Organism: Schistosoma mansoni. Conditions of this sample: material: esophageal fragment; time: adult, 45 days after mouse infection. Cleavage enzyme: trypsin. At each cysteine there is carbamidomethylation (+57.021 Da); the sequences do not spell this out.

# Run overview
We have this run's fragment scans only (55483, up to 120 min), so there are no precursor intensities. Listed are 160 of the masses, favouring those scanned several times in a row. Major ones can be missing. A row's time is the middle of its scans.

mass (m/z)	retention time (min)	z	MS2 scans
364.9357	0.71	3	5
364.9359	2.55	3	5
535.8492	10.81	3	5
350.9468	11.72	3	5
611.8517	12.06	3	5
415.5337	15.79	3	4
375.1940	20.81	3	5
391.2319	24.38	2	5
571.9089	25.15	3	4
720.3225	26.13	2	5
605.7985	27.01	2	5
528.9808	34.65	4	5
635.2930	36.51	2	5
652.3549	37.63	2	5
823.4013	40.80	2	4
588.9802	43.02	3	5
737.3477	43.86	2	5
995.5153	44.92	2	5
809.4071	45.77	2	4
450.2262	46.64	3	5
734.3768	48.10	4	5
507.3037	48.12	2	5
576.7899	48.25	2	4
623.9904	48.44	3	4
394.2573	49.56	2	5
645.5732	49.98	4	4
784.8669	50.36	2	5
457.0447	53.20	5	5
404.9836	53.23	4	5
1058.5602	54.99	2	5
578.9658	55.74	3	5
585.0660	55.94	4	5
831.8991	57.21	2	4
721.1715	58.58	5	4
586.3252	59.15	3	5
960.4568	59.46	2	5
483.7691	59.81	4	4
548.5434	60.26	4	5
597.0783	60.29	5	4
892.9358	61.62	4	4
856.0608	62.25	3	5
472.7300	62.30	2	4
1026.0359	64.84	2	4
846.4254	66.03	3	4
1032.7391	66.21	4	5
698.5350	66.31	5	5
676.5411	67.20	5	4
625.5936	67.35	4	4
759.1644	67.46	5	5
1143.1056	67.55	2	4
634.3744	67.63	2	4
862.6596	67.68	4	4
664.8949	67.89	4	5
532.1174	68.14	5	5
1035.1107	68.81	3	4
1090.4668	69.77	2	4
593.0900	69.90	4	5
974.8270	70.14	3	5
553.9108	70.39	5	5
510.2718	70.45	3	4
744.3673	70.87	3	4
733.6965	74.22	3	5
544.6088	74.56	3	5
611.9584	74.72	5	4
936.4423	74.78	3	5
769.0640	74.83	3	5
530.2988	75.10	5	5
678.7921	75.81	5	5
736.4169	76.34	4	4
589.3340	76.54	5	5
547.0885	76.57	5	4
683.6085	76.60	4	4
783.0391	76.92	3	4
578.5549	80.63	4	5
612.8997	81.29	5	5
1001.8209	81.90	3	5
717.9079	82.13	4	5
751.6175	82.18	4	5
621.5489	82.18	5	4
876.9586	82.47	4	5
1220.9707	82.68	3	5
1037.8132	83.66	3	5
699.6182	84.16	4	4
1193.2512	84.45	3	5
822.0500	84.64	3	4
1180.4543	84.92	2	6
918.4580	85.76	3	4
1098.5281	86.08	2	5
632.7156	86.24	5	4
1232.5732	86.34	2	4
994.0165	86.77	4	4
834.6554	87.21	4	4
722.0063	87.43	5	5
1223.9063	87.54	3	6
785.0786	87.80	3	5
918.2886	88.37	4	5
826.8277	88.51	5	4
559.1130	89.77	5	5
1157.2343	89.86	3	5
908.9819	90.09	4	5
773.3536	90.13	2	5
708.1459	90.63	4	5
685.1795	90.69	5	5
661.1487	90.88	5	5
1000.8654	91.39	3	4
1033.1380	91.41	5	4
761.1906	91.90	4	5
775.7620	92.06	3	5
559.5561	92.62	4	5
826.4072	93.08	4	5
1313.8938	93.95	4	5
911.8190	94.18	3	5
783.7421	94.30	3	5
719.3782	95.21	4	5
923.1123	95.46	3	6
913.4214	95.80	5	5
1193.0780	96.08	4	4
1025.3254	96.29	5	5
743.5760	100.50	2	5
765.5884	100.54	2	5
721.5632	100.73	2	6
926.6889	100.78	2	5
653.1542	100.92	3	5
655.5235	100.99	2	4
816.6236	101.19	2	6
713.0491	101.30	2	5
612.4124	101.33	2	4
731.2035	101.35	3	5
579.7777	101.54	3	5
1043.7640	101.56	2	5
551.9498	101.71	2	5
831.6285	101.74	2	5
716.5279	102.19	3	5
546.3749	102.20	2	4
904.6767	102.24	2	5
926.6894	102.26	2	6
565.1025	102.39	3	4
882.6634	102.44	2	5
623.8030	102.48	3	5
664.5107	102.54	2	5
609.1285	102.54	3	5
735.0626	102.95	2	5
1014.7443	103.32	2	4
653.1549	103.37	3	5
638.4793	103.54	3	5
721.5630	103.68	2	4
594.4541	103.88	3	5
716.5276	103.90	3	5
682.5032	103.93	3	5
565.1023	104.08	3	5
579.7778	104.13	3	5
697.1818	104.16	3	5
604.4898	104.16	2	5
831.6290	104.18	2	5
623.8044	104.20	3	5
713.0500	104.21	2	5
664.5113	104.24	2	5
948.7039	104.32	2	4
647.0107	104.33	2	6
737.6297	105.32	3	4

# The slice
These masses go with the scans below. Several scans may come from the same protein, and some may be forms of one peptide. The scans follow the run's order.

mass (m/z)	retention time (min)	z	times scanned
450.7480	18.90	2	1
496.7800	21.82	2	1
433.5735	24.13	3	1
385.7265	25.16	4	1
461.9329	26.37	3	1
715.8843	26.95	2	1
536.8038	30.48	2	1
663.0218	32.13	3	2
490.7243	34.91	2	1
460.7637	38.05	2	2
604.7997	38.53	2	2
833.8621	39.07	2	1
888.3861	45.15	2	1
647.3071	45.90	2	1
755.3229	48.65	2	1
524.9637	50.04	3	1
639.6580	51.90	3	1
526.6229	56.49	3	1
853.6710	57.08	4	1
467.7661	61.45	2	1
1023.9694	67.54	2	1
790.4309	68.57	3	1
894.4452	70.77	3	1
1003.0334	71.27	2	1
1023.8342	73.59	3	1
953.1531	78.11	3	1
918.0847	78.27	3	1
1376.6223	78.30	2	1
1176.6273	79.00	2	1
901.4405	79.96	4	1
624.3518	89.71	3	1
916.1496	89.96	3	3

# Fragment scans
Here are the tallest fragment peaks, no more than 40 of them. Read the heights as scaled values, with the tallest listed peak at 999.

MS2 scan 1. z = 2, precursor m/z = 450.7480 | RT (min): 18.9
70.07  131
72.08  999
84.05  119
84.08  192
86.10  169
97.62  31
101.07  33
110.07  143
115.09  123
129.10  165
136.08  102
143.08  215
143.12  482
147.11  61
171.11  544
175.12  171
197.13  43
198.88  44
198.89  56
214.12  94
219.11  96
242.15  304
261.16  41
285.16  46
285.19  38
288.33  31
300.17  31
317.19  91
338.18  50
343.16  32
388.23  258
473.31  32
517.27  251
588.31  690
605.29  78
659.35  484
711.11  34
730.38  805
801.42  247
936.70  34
Annotated peaks:
- y1, 175.12
- y3, 317.19
- y4, 388.23
- y5, 517.27
- y6, 588.31
- y7, 659.35
- y8, 730.38
- y9, 801.42
- b2, 171.11
- b3, 242.15
- y3-NH3, 300.17
- a2, 143.12
- int(AA-CO), 115.09
- int(AA), 143.08
- int(AAA), 214.12
- int(AAAA), 285.16
- int(AAAE), 343.16
- immonium V, 72.08
- immonium E-H2O, 84.05
Match: VAAAAEAAAR
Probability: 0.99

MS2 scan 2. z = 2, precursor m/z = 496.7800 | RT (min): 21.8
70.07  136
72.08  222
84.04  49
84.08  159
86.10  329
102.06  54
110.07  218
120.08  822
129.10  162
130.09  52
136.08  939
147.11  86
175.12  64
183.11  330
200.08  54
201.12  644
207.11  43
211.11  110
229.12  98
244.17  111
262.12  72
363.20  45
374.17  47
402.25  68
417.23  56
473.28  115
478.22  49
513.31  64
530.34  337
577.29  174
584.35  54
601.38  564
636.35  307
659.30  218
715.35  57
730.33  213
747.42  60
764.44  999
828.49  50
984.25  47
Annotated peaks:
- y1, 147.11
- y4, 530.34
- y5, 601.38
- y6, 764.44
- b2, 229.12
- y1-H2O, 129.10
- y1-NH3, 130.09
- y4-NH3, 513.31
- y5-NH3, 584.35
- y6-NH3, 747.42
- b2-H2O, 211.11
- b3-H2O, 374.17
- a1, 102.06
- a2, 201.12
- immonium V, 72.08
- immonium E-H2O, 84.04
- immonium K-NH3, 84.08
- immonium L/I, 86.10
- immonium Y, 136.08
Match: EVYANIRK
Probability: 0.98

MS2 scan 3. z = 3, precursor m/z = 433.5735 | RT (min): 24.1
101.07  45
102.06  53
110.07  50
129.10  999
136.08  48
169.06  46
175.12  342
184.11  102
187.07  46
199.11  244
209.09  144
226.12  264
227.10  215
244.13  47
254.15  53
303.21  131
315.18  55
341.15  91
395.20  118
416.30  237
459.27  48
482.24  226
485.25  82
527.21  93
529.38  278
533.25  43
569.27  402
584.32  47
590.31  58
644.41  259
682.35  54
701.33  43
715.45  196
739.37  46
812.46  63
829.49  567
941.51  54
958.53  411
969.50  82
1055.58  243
Annotated peaks:
- y1, 175.12
- y2, 303.21
- y3, 416.30
- y4, 529.38
- y5, 644.41
- y6, 715.45
- y7, 829.49
- y8, 958.53
- y9, 1055.58
- b2, 244.13
- y7-NH3, 812.46
- y8-NH3, 941.51
- b2-H2O, 226.12
- b2-NH3, 227.10
- int(AD), 187.07
- int(PEN), 341.15
- int(PENAD), 527.21
- immonium E, 102.06
Match: DKPENADLLKR
Probability: 0.99

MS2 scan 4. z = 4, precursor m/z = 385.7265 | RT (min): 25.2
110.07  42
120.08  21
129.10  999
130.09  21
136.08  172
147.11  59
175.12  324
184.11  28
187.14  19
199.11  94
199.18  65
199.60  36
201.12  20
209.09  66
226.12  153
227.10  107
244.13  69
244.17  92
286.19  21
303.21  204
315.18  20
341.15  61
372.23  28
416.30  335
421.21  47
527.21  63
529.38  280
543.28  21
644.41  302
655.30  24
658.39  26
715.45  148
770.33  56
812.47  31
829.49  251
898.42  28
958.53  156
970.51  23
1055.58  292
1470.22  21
Compared with scan 3, the neutral mass is about 241.18 Da heavier. The peaks in common include that scan's y2, y3, y4, y5, y6, y7, y8 and y9.
Annotated peaks:
- y1, 175.12
- y2, 303.21
- y3, 416.30
- y4, 529.38
- y5, 644.41
- y6, 715.45
- y7, 829.49
- y8, 958.53
- y9, 1055.58
- y2-NH3, 286.19
- y7-NH3, 812.47
- int(PE-CO), 199.11
- int(PE-H2O), 209.09
- int(PE), 227.10
- int(KD), 244.13
- int(PEN), 341.15
- int(KDK), 372.23
- int(PENAD), 527.21
Match: IKDKPENADLLKR
Probability: 0.98

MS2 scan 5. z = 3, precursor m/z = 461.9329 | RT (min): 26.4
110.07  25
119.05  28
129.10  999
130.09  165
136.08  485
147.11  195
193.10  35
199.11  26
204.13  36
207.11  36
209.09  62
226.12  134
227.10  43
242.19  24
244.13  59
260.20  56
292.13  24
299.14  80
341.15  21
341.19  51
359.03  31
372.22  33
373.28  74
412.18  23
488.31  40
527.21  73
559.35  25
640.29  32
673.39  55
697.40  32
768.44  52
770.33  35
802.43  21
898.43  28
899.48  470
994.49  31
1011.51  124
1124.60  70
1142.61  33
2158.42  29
Against scan 4, the neutral mass is about 156.10 Da lighter. Shifted by that mass: scan 4's y2 to 147.11 (y1 here), y3 to 260.20 (y2 here), y4 to 373.28 (y3 here), y5 to 488.31 (y4 here), y6 to 559.35 (y5 here).
Annotated peaks:
- y1, 147.11
- y2, 260.20
- y3, 373.28
- y4, 488.31
- y5, 559.35
- y6, 673.39
- y7, 802.43
- y8, 899.48
- y10, 1142.61
- b2, 242.19
- b9, 1011.51
- b10, 1124.60
- y1-H2O, 129.10
- y1-NH3, 130.09
- b9-NH3, 994.49
- int(PEN), 341.15
- int(KDK), 372.22
- int(PENA), 412.18
- int(PENAD), 527.21
- int(PENADL), 640.29
Match: IKDKPENADLLK
Probability: 0.99

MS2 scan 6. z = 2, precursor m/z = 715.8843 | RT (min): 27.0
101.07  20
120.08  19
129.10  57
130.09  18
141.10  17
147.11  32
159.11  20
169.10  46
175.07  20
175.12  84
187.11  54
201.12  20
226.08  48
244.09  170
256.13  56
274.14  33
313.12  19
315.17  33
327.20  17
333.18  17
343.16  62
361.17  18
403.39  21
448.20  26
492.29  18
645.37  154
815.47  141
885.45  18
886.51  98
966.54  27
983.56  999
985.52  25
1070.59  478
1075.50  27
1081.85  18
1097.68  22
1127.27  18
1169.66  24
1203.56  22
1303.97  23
Annotated peaks:
- y1, 175.12
- y6, 645.37
- y8, 815.47
- y9, 886.51
- y10, 983.56
- y10²⁺, 492.29
- y11, 1070.59
- y12, 1169.66
- b2, 175.07
- b4, 361.17
- b5, 448.20
- y10-NH3, 966.54
- b3-H2O, 244.09
- b4-H2O, 343.16
- a4, 333.18
- int(PA-CO), 141.10
- int(SV-CO), 159.11
- int(PA), 169.10
- int(SV), 187.11
- int(SPA), 256.13
- int(SSV), 274.14
Match: SSSVSPAVAGGIKDR
Probability: 0.99

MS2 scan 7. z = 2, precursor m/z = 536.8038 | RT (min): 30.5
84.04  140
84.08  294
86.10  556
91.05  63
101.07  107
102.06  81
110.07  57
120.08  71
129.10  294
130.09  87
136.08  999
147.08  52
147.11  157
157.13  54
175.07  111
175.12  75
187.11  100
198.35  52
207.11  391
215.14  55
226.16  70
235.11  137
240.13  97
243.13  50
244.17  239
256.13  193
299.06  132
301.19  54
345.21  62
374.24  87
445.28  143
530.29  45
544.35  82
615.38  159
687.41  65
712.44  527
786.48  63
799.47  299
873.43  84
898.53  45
Annotated peaks:
- y1, 147.11
- y4, 374.24
- y5, 445.28
- y6, 544.35
- y7, 615.38
- y8, 712.44
- y9, 799.47
- y10, 898.53
- b2, 175.07
- y1-H2O, 129.10
- y1-NH3, 130.09
- b3-H2O, 256.13
- a2, 147.08
- immonium K-NH3, 84.08
- immonium L/I, 86.10
Match: SSVSPAVAGGIK
Probability: 0.99

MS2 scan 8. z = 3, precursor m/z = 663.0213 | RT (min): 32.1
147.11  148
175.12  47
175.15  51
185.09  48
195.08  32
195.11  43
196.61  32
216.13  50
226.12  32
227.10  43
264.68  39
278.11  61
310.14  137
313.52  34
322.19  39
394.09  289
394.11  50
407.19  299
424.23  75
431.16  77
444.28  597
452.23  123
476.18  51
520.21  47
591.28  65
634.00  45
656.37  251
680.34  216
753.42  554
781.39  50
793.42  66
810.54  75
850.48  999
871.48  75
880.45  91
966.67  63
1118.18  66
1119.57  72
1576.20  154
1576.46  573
Annotated peaks:
- y1, 147.11
- y4, 444.28
- y6, 656.37
- y7, 753.42
- y8, 850.48
- b5, 452.23
- b7, 680.34
- b8, 793.42
- b9, 880.45
- b3-H2O, 226.12
- b11-H2O, 1119.57
- a3, 216.13
- a5, 424.23
- int(PS), 185.09
- int(PP), 195.11
- int(EP), 227.10
- int(PPD), 310.14
- int(PPPD), 407.19
- int(PPPDPS), 591.28
Match: VSGAHVEISKEPPPDPSIK
Probability: 0.99

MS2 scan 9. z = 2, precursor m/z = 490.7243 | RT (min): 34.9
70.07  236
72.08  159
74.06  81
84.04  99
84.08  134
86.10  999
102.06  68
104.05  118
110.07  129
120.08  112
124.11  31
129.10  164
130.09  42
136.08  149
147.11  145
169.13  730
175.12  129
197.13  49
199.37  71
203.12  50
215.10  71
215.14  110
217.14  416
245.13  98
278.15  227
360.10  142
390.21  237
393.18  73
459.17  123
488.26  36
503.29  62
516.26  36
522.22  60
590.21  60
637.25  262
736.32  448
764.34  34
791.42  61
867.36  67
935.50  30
Annotated peaks:
- y1, 147.11
- y2, 278.15
- y3, 393.18
- y4, 522.22
- y5, 637.25
- y6, 736.32
- y7, 867.36
- b2, 245.13
- y1-H2O, 129.10
- y1-NH3, 130.09
- a2, 217.14
- int(VD), 215.10
- int(DED), 360.10
- int(VDED), 459.17
- immonium V, 72.08
- immonium E-H2O, 84.04
- immonium K-NH3, 84.08
- immonium L/I, 86.10
- immonium E, 102.06
- immonium M, 104.05
Match: LMVDEDMK
Probability: 0.99

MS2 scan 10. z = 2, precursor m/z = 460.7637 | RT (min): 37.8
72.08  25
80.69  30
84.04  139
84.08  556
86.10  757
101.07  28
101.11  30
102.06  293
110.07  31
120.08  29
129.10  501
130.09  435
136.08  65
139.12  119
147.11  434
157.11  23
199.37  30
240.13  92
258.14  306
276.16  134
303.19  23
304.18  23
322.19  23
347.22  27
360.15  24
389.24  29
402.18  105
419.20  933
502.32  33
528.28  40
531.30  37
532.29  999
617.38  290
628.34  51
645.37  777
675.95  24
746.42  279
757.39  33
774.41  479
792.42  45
Annotated peaks:
- y1, 147.11
- y2, 276.16
- y3, 389.24
- y4, 502.32
- b2, 304.18
- b3, 419.20
- b4, 532.29
- b5, 645.37
- b6, 774.41
- y1-H2O, 129.10
- y1-NH3, 130.09
- y2-H2O, 258.14
- b3-NH3, 402.18
- b5-NH3, 628.34
- b6-NH3, 757.39
- a5, 617.38
- a6, 746.42
- immonium E-H2O, 84.04
- immonium K-NH3, 84.08
- immonium L/I, 86.10
- immonium K, 101.11
- immonium E, 102.06
- immonium F, 120.08
Match: RFDILEK
Probability: 0.99

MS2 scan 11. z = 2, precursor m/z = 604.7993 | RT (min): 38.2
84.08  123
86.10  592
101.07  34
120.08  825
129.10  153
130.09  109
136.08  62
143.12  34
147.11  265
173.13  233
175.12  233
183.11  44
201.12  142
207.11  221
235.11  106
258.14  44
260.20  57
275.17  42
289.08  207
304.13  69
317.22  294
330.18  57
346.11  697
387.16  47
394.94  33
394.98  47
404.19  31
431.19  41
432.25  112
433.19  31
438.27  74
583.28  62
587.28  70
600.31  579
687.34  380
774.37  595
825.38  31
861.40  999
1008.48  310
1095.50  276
Annotated peaks:
- y1, 175.12
- y3, 404.19
- y5, 600.31
- y6, 687.34
- y7, 774.37
- y8, 861.40
- y9, 1008.48
- y10, 1095.50
- b2, 201.12
- y3-NH3, 387.16
- y5-NH3, 583.28
- b2-H2O, 183.11
- b3-H2O, 330.18
- a2, 173.13
- int(SF-CO), 207.11
- int(SF), 235.11
- immonium L/I, 86.10
- immonium F, 120.08
Match: LSFSSSPVNDR
Probability: 0.99

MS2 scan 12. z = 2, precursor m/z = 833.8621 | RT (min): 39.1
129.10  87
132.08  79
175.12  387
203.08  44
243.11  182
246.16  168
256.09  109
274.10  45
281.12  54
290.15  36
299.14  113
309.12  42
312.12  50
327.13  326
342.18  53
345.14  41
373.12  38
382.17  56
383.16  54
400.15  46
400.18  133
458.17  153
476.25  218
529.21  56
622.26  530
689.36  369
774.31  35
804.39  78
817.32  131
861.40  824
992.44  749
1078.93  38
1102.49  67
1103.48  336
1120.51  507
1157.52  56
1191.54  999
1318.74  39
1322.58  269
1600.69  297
Annotated peaks:
- y1, 175.12
- y2, 290.15
- y4, 476.25
- y6, 689.36
- y7, 804.39
- y8, 861.40
- y9, 992.44
- y10, 1120.51
- y11, 1191.54
- y12, 1322.58
- b3, 274.10
- b4, 345.14
- y10-H2O, 1102.49
- y10-NH3, 1103.48
- b3-H2O, 256.09
- b4-H2O, 327.13
- b5-H2O, 458.17
- b6-H2O, 529.21
- int(AM), 203.08
Match: EGSAMAQMGDNVSVDR
Probability: 0.99

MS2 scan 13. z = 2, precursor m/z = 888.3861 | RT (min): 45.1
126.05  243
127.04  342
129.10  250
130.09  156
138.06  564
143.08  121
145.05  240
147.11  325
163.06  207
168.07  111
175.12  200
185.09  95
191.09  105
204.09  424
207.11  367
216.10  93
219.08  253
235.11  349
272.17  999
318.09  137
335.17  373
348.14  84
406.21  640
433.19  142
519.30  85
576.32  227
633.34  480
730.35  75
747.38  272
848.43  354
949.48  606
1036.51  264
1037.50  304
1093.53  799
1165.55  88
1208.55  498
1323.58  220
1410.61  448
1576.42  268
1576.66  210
Annotated peaks:
- y1, 147.11
- y3, 335.17
- y4, 406.21
- y5, 519.30
- y6, 576.32
- y7, 633.34
- y8, 747.38
- y9, 848.43
- y10, 949.48
- y11, 1036.51
- y12, 1093.53
- y13, 1208.55
- y14, 1323.58
- y15, 1410.61
- b2, 235.11
- y1-H2O, 129.10
- y1-NH3, 130.09
- y8-NH3, 730.35
- b3-H2O, 348.14
- a2, 207.11
- int(SM-CO), 191.09
- int(TN), 216.10
- int(SM), 219.08
- int(SDD), 318.09
Match: FSMSDDGSTTNGGIAGMK
Probability: 0.99

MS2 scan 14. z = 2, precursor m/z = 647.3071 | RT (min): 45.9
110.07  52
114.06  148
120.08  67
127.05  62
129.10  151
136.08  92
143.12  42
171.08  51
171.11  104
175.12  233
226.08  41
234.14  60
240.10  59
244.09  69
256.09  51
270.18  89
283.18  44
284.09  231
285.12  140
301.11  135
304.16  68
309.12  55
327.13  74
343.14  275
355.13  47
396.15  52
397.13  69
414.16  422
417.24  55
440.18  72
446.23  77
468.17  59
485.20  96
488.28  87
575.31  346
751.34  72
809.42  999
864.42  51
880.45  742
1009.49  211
Annotated peaks:
- y1, 175.12
- y2, 304.16
- y3, 417.24
- y4, 488.28
- y5, 575.31
- y7, 809.42
- y8, 880.45
- y9, 1009.49
- b1, 114.06
- b2, 171.08
- b3, 285.12
- b4, 414.16
- b5, 485.20
- b4-H2O, 396.15
- b4-NH3, 397.13
- b5-NH3, 468.17
- int(NE-H2O), 226.08
- int(NE), 244.09
- int(GNE), 301.11
- immonium Y, 136.08
Match: [Acetyl]-AGNEAYASAIER
Probability: 0.99

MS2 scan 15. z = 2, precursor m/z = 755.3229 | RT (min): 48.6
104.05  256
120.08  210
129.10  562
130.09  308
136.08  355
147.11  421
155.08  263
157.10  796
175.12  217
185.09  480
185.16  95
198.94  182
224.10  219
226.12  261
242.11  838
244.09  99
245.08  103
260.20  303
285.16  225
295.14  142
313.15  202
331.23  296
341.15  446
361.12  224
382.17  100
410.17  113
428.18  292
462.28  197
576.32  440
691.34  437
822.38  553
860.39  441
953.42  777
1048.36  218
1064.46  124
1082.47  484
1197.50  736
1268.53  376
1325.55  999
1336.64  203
Annotated peaks:
- y1, 147.11
- y2, 260.20
- y3, 331.23
- y4, 462.28
- y5, 576.32
- y6, 691.34
- y7, 822.38
- y8, 953.42
- y9, 1082.47
- y10, 1197.50
- y11, 1268.53
- y12, 1325.55
- b2, 185.09
- b3, 242.11
- b4, 313.15
- b5, 428.18
- b10, 1048.36
- y1-H2O, 129.10
- y1-NH3, 130.09
- y9-H2O, 1064.46
- b3-H2O, 224.10
- b4-H2O, 295.14
- b5-H2O, 410.17
- a2, 157.10
- a4, 285.16
- int(PG), 155.08
- int(PGA), 226.12
- int(GAD), 244.09
- int(DE), 245.08
- int(PGAD), 341.15
- int(MDN), 361.12
- immonium M, 104.05
Match: SPGADEMMDNMALK
Probability: 0.99

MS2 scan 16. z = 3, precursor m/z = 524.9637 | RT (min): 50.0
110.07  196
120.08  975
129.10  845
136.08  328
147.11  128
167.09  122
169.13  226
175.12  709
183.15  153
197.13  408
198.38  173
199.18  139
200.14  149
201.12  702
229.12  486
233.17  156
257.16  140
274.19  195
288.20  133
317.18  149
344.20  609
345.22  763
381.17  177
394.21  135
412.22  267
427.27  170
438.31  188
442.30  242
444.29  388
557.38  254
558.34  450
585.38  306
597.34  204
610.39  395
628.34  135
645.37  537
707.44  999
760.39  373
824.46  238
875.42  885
Annotated peaks:
- y1, 175.12
- y2, 274.19
- y3, 345.22
- y4, 444.29
- y5, 558.34
- y6, 645.37
- y7, 760.39
- y8, 875.42
- y11³⁺, 412.22
- b4, 438.31
- b5, 585.38
- y2-NH3, 257.16
- y4-NH3, 427.27
- y6-NH3, 628.34
- a5, 557.38
- int(PV-CO), 169.13
- int(PV), 197.13
- int(ID-CO), 201.12
- int(ID), 229.12
- int(PVF), 344.20
- immonium F, 120.08
Match: KLPVFIDDSNVAVR
Probability: 0.99

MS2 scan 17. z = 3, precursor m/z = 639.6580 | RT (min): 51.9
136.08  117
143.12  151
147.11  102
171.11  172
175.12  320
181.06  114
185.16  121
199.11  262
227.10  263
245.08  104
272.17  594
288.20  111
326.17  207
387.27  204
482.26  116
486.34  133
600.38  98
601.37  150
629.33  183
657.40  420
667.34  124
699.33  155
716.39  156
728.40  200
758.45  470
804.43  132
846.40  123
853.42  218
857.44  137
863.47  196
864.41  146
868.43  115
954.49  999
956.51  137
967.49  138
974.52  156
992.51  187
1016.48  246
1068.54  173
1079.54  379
Annotated peaks:
- y1, 175.12
- y3, 387.27
- y4, 486.34
- y5, 600.38
- y6, 657.40
- y7, 758.45
- y9, 974.52
- y9-H2O, 956.51
Match: GTGIDEVGVDSETGNVLVR
Probability: 0.90

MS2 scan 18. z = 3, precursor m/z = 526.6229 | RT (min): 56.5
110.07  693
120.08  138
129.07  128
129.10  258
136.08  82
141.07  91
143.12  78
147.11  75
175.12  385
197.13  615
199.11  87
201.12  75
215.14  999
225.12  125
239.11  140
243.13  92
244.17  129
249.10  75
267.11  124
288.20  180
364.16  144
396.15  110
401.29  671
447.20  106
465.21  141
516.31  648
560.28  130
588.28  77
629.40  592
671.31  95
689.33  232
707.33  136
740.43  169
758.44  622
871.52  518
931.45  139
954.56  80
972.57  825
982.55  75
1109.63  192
Annotated peaks:
- y1, 175.12
- y2, 288.20
- y3, 401.29
- y4, 516.31
- y5, 629.40
- y6, 758.44
- y7, 871.52
- y8, 972.57
- y9, 1109.63
- b2, 243.13
- b6, 707.33
- y6-H2O, 740.43
- y8-H2O, 954.56
- b2-H2O, 225.12
- b5-H2O, 588.28
- b6-H2O, 689.33
- b8-H2O, 931.45
- a2, 215.14
- int(HT), 239.11
- int(EH-H2O), 249.10
- int(EH), 267.11
- int(PEH), 364.16
- int(PEHT), 465.21
- immonium H, 110.07
Match: ELPEHTLELDLIR
Probability: 0.99

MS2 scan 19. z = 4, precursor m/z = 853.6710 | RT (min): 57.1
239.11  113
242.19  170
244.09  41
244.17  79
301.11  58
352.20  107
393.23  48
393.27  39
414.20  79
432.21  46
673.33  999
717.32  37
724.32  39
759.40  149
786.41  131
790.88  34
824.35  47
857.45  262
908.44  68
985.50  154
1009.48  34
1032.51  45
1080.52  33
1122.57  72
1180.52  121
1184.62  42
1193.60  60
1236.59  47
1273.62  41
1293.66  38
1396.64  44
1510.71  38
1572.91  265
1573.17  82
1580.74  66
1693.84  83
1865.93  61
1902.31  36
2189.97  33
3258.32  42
Annotated peaks:
- y6, 673.33
- y7, 786.41
- y8, 857.45
- y9, 985.50
- y10, 1122.57
- y11, 1236.59
- y12, 1396.64
- y14, 1580.74
- y14²⁺, 790.88
- y15, 1693.84
- y17, 1865.93
- b5, 432.21
- b3-H2O, 244.09
- b4-H2O, 301.11
- b5-H2O, 414.20
Match: SSSGLVEWGTKDEAVTALALCNHQAIPNTEGR
Probability: 0.90

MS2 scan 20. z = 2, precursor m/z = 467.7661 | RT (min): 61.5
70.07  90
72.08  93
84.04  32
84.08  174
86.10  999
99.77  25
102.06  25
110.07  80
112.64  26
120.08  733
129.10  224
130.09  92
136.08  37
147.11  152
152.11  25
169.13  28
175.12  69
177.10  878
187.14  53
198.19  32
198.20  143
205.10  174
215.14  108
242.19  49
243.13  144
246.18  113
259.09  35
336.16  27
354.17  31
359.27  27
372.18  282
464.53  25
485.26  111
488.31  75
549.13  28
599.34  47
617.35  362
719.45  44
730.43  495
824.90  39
Annotated peaks:
- y1, 147.11
- y2, 246.18
- y3, 359.27
- y4, 488.31
- y5, 617.35
- y6, 730.43
- b2, 205.10
- y1-H2O, 129.10
- y1-NH3, 130.09
- y5-H2O, 599.34
- a2, 177.10
- int(LE-CO), 215.14
- int(LE), 243.13
- int(EE), 259.09
- int(LEE-H2O), 354.17
- int(LEE), 372.18
- int(LEEL), 485.26
- immonium V, 72.08
- immonium E-H2O, 84.04
- immonium K-NH3, 84.08
- immonium L/I, 86.10
- immonium E, 102.06
- immonium F, 120.08
Match: GFLEELVK
Probability: 0.99

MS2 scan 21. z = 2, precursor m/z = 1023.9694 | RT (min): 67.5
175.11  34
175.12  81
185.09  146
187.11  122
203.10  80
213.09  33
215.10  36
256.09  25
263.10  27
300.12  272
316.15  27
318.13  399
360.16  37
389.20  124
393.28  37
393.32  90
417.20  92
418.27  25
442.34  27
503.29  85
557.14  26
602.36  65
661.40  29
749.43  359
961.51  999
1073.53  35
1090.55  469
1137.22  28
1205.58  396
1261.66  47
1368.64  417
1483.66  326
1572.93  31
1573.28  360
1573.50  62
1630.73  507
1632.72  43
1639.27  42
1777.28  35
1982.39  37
Annotated peaks:
- y1, 175.12
- y4, 503.29
- y5, 602.36
- y6, 749.43
- y8, 961.51
- y9, 1090.55
- y10, 1205.58
- y11, 1368.64
- y12, 1483.66
- y13, 1630.73
- b2, 203.10
- b3, 318.13
- b4, 417.20
- y9-NH3, 1073.53
- b2-H2O, 185.09
- b3-H2O, 300.12
- a2, 175.11
- a4, 389.20
- int(DV-CO), 187.11
- int(PD), 213.09
- int(DV), 215.10
- int(FD), 263.10
- int(TDV), 316.15
- int(PDF), 360.16
Match: TTDVFDYDEPDFVNTLR
Probability: 0.99

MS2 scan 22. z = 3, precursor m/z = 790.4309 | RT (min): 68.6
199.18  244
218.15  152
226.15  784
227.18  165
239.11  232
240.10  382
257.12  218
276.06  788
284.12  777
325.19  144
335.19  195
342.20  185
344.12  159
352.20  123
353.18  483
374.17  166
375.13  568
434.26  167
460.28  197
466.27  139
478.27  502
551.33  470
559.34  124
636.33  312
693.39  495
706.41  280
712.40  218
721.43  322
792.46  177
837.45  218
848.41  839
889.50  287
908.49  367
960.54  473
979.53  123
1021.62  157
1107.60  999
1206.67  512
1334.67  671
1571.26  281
Annotated peaks:
- y4, 478.27
- y6, 636.33
- y8, 848.41
- y12, 1334.67
- b2, 257.12
- b2-H2O, 239.11
- b2-NH3, 240.10
- b3-H2O, 352.20
- b3-NH3, 353.18
- b4-NH3, 466.27
- b6-H2O, 693.39
- b7-H2O, 792.46
- int(ILD), 342.20
- int(PFE), 374.17
- int(PKPFEL), 712.40
Match: QQLILDVPKPFELPDGTPSFK
Probability: 0.90
Probably mixed in: DCVVFAVENIVTSK (2+, m/z 790.90): b2 276.06, y3 335.19, b3 375.13, y4 434.26, y8 889.50, y9 960.54, y10 1107.60, y11 1206.67

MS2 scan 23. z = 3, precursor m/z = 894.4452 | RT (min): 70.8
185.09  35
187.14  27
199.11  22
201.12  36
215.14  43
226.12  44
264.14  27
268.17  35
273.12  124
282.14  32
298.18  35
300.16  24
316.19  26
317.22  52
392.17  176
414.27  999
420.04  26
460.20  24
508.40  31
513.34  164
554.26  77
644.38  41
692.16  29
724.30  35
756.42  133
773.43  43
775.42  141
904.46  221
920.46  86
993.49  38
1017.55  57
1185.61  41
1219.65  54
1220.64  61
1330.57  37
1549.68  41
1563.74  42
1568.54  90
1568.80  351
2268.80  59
Annotated peaks:
- y3, 317.22
- y4, 414.27
- y5, 513.34
- y6, 644.38
- y7, 775.42
- y8, 904.46
- y9, 1017.55
- y11, 1219.65
- b3, 273.12
- b16, 1563.74
- b6-H2O, 554.26
- int(IT-CO), 187.14
- int(TP), 199.11
- int(SI), 201.12
- int(IT), 215.14
- int(PGL), 268.17
- int(TPT-H2O), 282.14
- int(ITT-H2O), 298.18
- int(TPT), 300.16
- int(ITT), 316.19
Match: NGTPTTPAYNSTGSITTIEMMVPGLK
Probability: 0.90

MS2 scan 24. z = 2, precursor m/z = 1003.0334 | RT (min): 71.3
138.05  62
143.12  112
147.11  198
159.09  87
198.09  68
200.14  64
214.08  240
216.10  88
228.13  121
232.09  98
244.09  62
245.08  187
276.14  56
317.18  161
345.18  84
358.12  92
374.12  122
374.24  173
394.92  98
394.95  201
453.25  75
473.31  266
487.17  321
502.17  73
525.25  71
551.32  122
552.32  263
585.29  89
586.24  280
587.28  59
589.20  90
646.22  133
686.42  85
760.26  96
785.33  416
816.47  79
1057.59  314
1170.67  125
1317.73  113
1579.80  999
Annotated peaks:
- y1, 147.11
- y3, 374.24
- y4, 473.31
- y6, 686.42
- y9, 1057.59
- y10, 1170.67
- y11, 1317.73
- b3, 232.09
- b4, 345.18
- b3-H2O, 214.08
- a4, 317.18
Match: SSGLQSQFIEIENVVNIK
Probability: 0.99

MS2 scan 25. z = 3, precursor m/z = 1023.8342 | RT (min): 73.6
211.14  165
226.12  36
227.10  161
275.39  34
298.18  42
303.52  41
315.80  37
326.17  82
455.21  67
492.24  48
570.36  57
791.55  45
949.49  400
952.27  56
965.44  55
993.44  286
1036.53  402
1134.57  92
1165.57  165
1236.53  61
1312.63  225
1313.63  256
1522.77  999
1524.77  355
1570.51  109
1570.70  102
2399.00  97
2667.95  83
Annotated peaks:
- y8, 949.49
- y9, 1036.53
- y10, 1165.57
- y11, 1312.63
- y13, 1522.77
- b8, 993.44
- a8, 965.44
- int(PI), 211.14
- int(PE), 227.10
- int(PSL), 298.18
- int(PEV), 326.17
- int(PEVE), 455.21
- y11 13C, 1313.63
Match: VNDCVNKYPEVEVPIFESPSLFLGCR isolated at M+1
Probability: 0.60

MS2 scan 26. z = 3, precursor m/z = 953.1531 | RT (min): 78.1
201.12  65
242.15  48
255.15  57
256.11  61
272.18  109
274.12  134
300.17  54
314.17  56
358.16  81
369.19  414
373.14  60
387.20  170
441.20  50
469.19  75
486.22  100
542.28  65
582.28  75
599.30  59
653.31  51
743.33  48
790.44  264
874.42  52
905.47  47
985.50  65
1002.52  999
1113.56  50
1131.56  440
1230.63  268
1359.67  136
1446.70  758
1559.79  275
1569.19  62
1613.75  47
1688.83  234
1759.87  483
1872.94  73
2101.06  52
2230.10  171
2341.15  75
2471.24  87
Annotated peaks:
- y7, 790.44
- y8, 905.47
- y9, 1002.52
- y10, 1131.56
- y11, 1230.63
- y12, 1359.67
- y13, 1446.70
- y14, 1559.79
- y15, 1688.83
- y16, 1759.87
- y17, 1872.94
- y19, 2101.06
- y20, 2230.10
- y22, 2471.24
- b2, 201.12
- b3, 387.20
- b8, 985.50
- y10-H2O, 1113.56
- y21-NH3, 2341.15
- b3-H2O, 369.19
- int(LQ), 242.15
- int(SW-H2O), 256.11
- int(WL-CO), 272.18
- int(SW), 274.12
- int(WL), 300.17
- int(IAE), 314.17
- int(EDL), 358.16
- int(QED), 373.14
- int(VEPD), 441.20
- int(LQED), 486.22
Match: LSWLQEDLIAEISEVEPDTSRGEIK
Probability: 0.99

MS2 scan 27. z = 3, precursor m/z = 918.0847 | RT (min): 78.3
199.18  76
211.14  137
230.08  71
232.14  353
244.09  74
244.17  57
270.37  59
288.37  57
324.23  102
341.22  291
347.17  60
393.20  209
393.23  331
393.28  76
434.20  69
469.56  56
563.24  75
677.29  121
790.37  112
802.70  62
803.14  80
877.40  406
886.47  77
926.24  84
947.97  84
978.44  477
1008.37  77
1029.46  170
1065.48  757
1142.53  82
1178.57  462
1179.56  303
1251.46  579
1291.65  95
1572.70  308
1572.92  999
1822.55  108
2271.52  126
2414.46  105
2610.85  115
Annotated peaks:
- y2, 232.14
- y3, 347.17
- y4, 434.20
- y5, 563.24
- y6, 677.29
- y7, 790.37
- y8, 877.40
- y9, 978.44
- y10, 1065.48
- y11, 1178.57
- y12, 1291.65
- b2, 230.08
- b8, 1008.37
- b10, 1251.46
- int(PL), 211.14
- int(DQ), 244.09
- int(PLL), 324.23
Match: NDQDSWDFENPLLLSTSLNESDGR
Probability: 0.99

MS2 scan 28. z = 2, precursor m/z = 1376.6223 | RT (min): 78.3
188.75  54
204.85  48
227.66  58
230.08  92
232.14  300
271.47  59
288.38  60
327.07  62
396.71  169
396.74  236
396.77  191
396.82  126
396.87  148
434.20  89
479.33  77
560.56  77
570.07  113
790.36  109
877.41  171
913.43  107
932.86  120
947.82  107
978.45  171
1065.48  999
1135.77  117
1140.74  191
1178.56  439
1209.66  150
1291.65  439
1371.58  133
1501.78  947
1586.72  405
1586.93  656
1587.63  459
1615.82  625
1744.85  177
Same neutral mass as scan 27, at another charge and at about the same time. Shared peaks include scan 27's y2, y4, y7, y8, y9, y10, y11 and y12.
Annotated peaks:
- y2, 232.14
- y4, 434.20
- y7, 790.36
- y8, 877.41
- y9, 978.45
- y10, 1065.48
- y11, 1178.56
- y12, 1291.65
- y14, 1501.78
- y15, 1615.82
- y16, 1744.85
- b2, 230.08
Match: NDQDSWDFENPLLLSTSLNESDGR
Probability: 0.99

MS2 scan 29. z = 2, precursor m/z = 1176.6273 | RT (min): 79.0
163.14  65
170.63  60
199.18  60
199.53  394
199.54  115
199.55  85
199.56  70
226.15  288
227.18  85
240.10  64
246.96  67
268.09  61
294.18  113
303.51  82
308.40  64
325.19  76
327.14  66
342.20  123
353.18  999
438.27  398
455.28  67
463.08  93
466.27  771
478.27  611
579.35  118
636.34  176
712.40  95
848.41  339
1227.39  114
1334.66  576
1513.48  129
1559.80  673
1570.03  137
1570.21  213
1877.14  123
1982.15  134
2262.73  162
Against scan 22, this peptide measures about 17.03 Da lighter. Shared peaks include scan 22's y4, y6, y8 and y12. Shifted by that mass: that scan's b2 to 240.10.
Annotated peaks:
- y2, 294.18
- y4, 478.27
- y6, 636.34
- y8, 848.41
- y12, 1334.66
- y14, 1559.80
- b2, 240.10
- b3, 353.18
- b4, 466.27
- b5, 579.35
- a3, 325.19
- a4, 438.27
- int(LI-CO), 199.18
- int(PK), 226.15
- int(LI), 227.18
- int(ILD), 342.20
- int(LILD), 455.28
Match: [Gln->pyro-Glu]-QQLILDVPKPFELPDGTPSFK
Probability: 0.99

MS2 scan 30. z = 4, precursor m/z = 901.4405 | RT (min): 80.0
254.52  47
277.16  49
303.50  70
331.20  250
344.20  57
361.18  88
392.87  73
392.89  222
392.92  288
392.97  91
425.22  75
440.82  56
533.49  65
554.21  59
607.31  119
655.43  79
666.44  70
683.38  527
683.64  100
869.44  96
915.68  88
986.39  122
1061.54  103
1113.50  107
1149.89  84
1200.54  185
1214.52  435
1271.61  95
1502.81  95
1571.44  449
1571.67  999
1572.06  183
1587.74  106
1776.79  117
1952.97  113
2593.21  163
Annotated peaks: nothing assigned
Match: none found

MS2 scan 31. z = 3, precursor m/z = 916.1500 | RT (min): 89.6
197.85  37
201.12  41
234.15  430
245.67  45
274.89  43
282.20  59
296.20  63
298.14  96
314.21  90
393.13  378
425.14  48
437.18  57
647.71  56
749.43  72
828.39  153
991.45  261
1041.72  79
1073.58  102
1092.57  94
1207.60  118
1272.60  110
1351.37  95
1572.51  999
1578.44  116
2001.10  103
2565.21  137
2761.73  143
Annotated peaks: nothing assigned
Match: unassigned

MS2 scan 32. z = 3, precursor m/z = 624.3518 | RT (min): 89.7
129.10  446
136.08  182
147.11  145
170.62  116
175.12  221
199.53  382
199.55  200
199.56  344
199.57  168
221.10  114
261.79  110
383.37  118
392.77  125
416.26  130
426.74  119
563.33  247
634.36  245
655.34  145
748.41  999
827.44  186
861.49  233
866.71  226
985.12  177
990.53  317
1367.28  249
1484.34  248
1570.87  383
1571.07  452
Annotated peaks:
- y1, 175.12
- y3, 416.26
- y4, 563.33
- y5, 634.36
- y6, 748.41
- y7, 861.49
- y8, 990.53
- b6, 655.34
Match: QALLNDLLELNAFLQR
Probability: 0.99

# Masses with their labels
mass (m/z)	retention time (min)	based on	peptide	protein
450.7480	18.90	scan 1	VAAAAEAAAR	Putative far upstream (Fuse) binding protein (G4VQS9)
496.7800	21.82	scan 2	EVYANIRK	Uncharacterized protein (C4Q310)
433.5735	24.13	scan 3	DKPENADLLKR	Uncharacterized protein (C4Q310)
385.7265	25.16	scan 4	IKDKPENADLLKR	Uncharacterized protein (C4Q310)
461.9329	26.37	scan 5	IKDKPENADLLK	Uncharacterized protein (C4Q310)
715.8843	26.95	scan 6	SSSVSPAVAGGIKDR	Uncharacterized protein (C4Q310)
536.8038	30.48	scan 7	SSVSPAVAGGIK	Uncharacterized protein (C4Q310)
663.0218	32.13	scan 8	VSGAHVEISKEPPPDPSIK	Putative far upstream (Fuse) binding protein (G4VQS9)
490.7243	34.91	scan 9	LMVDEDMK	GMD
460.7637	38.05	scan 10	RFDILEK	Uncharacterized protein (C4Q310)
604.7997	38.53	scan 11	LSFSSSPVNDR	Heterogeneous nuclear ribonucleoprotein l (Hnrnp l), putative (C4QB35)
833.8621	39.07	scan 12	EGSAMAQMGDNVSVDR	Heterogeneous nuclear ribonucleoprotein l (Hnrnp l), putative (C4QB35)
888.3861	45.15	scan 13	FSMSDDGSTTNGGIAGMK	Putative far upstream (Fuse) binding protein (G4VQS9)
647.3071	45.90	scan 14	[Acetyl]-AGNEAYASAIER	Putative far upstream (Fuse) binding protein (G4VQS9)
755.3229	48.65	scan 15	SPGADEMMDNMALK	Uncharacterized protein (C4Q310)
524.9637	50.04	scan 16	KLPVFIDDSNVAVR	mannosyl-oligosaccharide 1,3-1,6-alpha-mannosidase (A0A3Q0KNR2)
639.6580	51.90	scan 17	GTGIDEVGVDSETGNVLVR	GMD
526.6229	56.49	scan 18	ELPEHTLELDLIR	Heterogeneous nuclear ribonucleoprotein l (Hnrnp l), putative (C4QB35)
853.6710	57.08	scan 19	SSSGLVEWGTKDEAVTALALCNHQAIPNTEGR	Heterogeneous nuclear ribonucleoprotein l (Hnrnp l), putative (C4QB35)
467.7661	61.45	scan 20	GFLEELVK	CDK5RAP3-like protein (A0A5K4F2G9)
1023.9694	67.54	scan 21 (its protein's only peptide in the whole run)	TTDVFDYDEPDFVNTLR	Receptor expression-enhancing protein (A0A5K4EBL0) (rests on one peptide)
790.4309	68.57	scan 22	QQLILDVPKPFELPDGTPSFK	Heterogeneous nuclear ribonucleoprotein l (Hnrnp l), putative (C4QB35)
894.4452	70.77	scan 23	NGTPTTPAYNSTGSITTIEMMVPGLK	Putative far upstream (Fuse) binding protein (G4VQS9)
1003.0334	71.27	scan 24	SSGLQSQFIEIENVVNIK	mannosyl-oligosaccharide 1,3-1,6-alpha-mannosidase (A0A3Q0KNR2)
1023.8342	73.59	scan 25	VNDCVNKYPEVEVPIFESPSLFLGCR isolated at M+1 (uncertain)	CDK5RAP3-like protein (A0A5K4F2G9), if the peptide is right
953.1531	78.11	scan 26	LSWLQEDLIAEISEVEPDTSRGEIK	Uncharacterized protein (C4Q310)
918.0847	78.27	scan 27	NDQDSWDFENPLLLSTSLNESDGR	Heterogeneous nuclear ribonucleoprotein l (Hnrnp l), putative (C4QB35)
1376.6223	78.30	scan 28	NDQDSWDFENPLLLSTSLNESDGR	Heterogeneous nuclear ribonucleoprotein l (Hnrnp l), putative (C4QB35)
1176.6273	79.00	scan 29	[Gln->pyro-Glu]-QQLILDVPKPFELPDGTPSFK	Heterogeneous nuclear ribonucleoprotein l (Hnrnp l), putative (C4QB35)
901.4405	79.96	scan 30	unknown	-
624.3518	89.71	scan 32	QALLNDLLELNAFLQR	CDK5RAP3-like protein (A0A5K4F2G9)
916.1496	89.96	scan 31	unknown	-

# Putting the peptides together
- Scans 1, 8, 13, 14 and 23: 5 peptides of Putative far upstream (Fuse) binding protein (G4VQS9). These scans cover residues 2-13, 22-39, 62-71, 170-195 and 300-318 of its 530 residues.
- Scans 2, 3, 4, 5, 6, 7, 10, 15 and 26: 9 peptides of Uncharacterized protein (C4Q310). These scans cover residues 21-35, 62-86, 154-172, 188-201 and 207-214 of its 219 residues.
- Scans 9 and 17: 2 peptides of GDP-mannose 4,6-dehydratase (GMD, E2EAJ1). These scans cover residues 290-308 and 347-354 of its 363 residues.
- Scans 11, 12, 18, 19, 22, 27, 28 and 29: 6 peptides of Heterogeneous nuclear ribonucleoprotein l (Hnrnp l), putative (C4QB35). These scans cover residues 34-46, 209-232, 346-361, 383-403, 470-501 and 508-518 of its 544 residues.
- Scans 16 and 24: 2 peptides of mannosyl-oligosaccharide 1,3-1,6-alpha-mannosidase (A0A3Q0KNR2). These scans cover residues 378-391 and 898-915 of its 1218 residues.
- Scans 20 and 32: 2 peptides of CDK5RAP3-like protein (A0A5K4F2G9). These scans cover residues 70-77 and 380-395 of its 560 residues. Scan 25 may belong here too.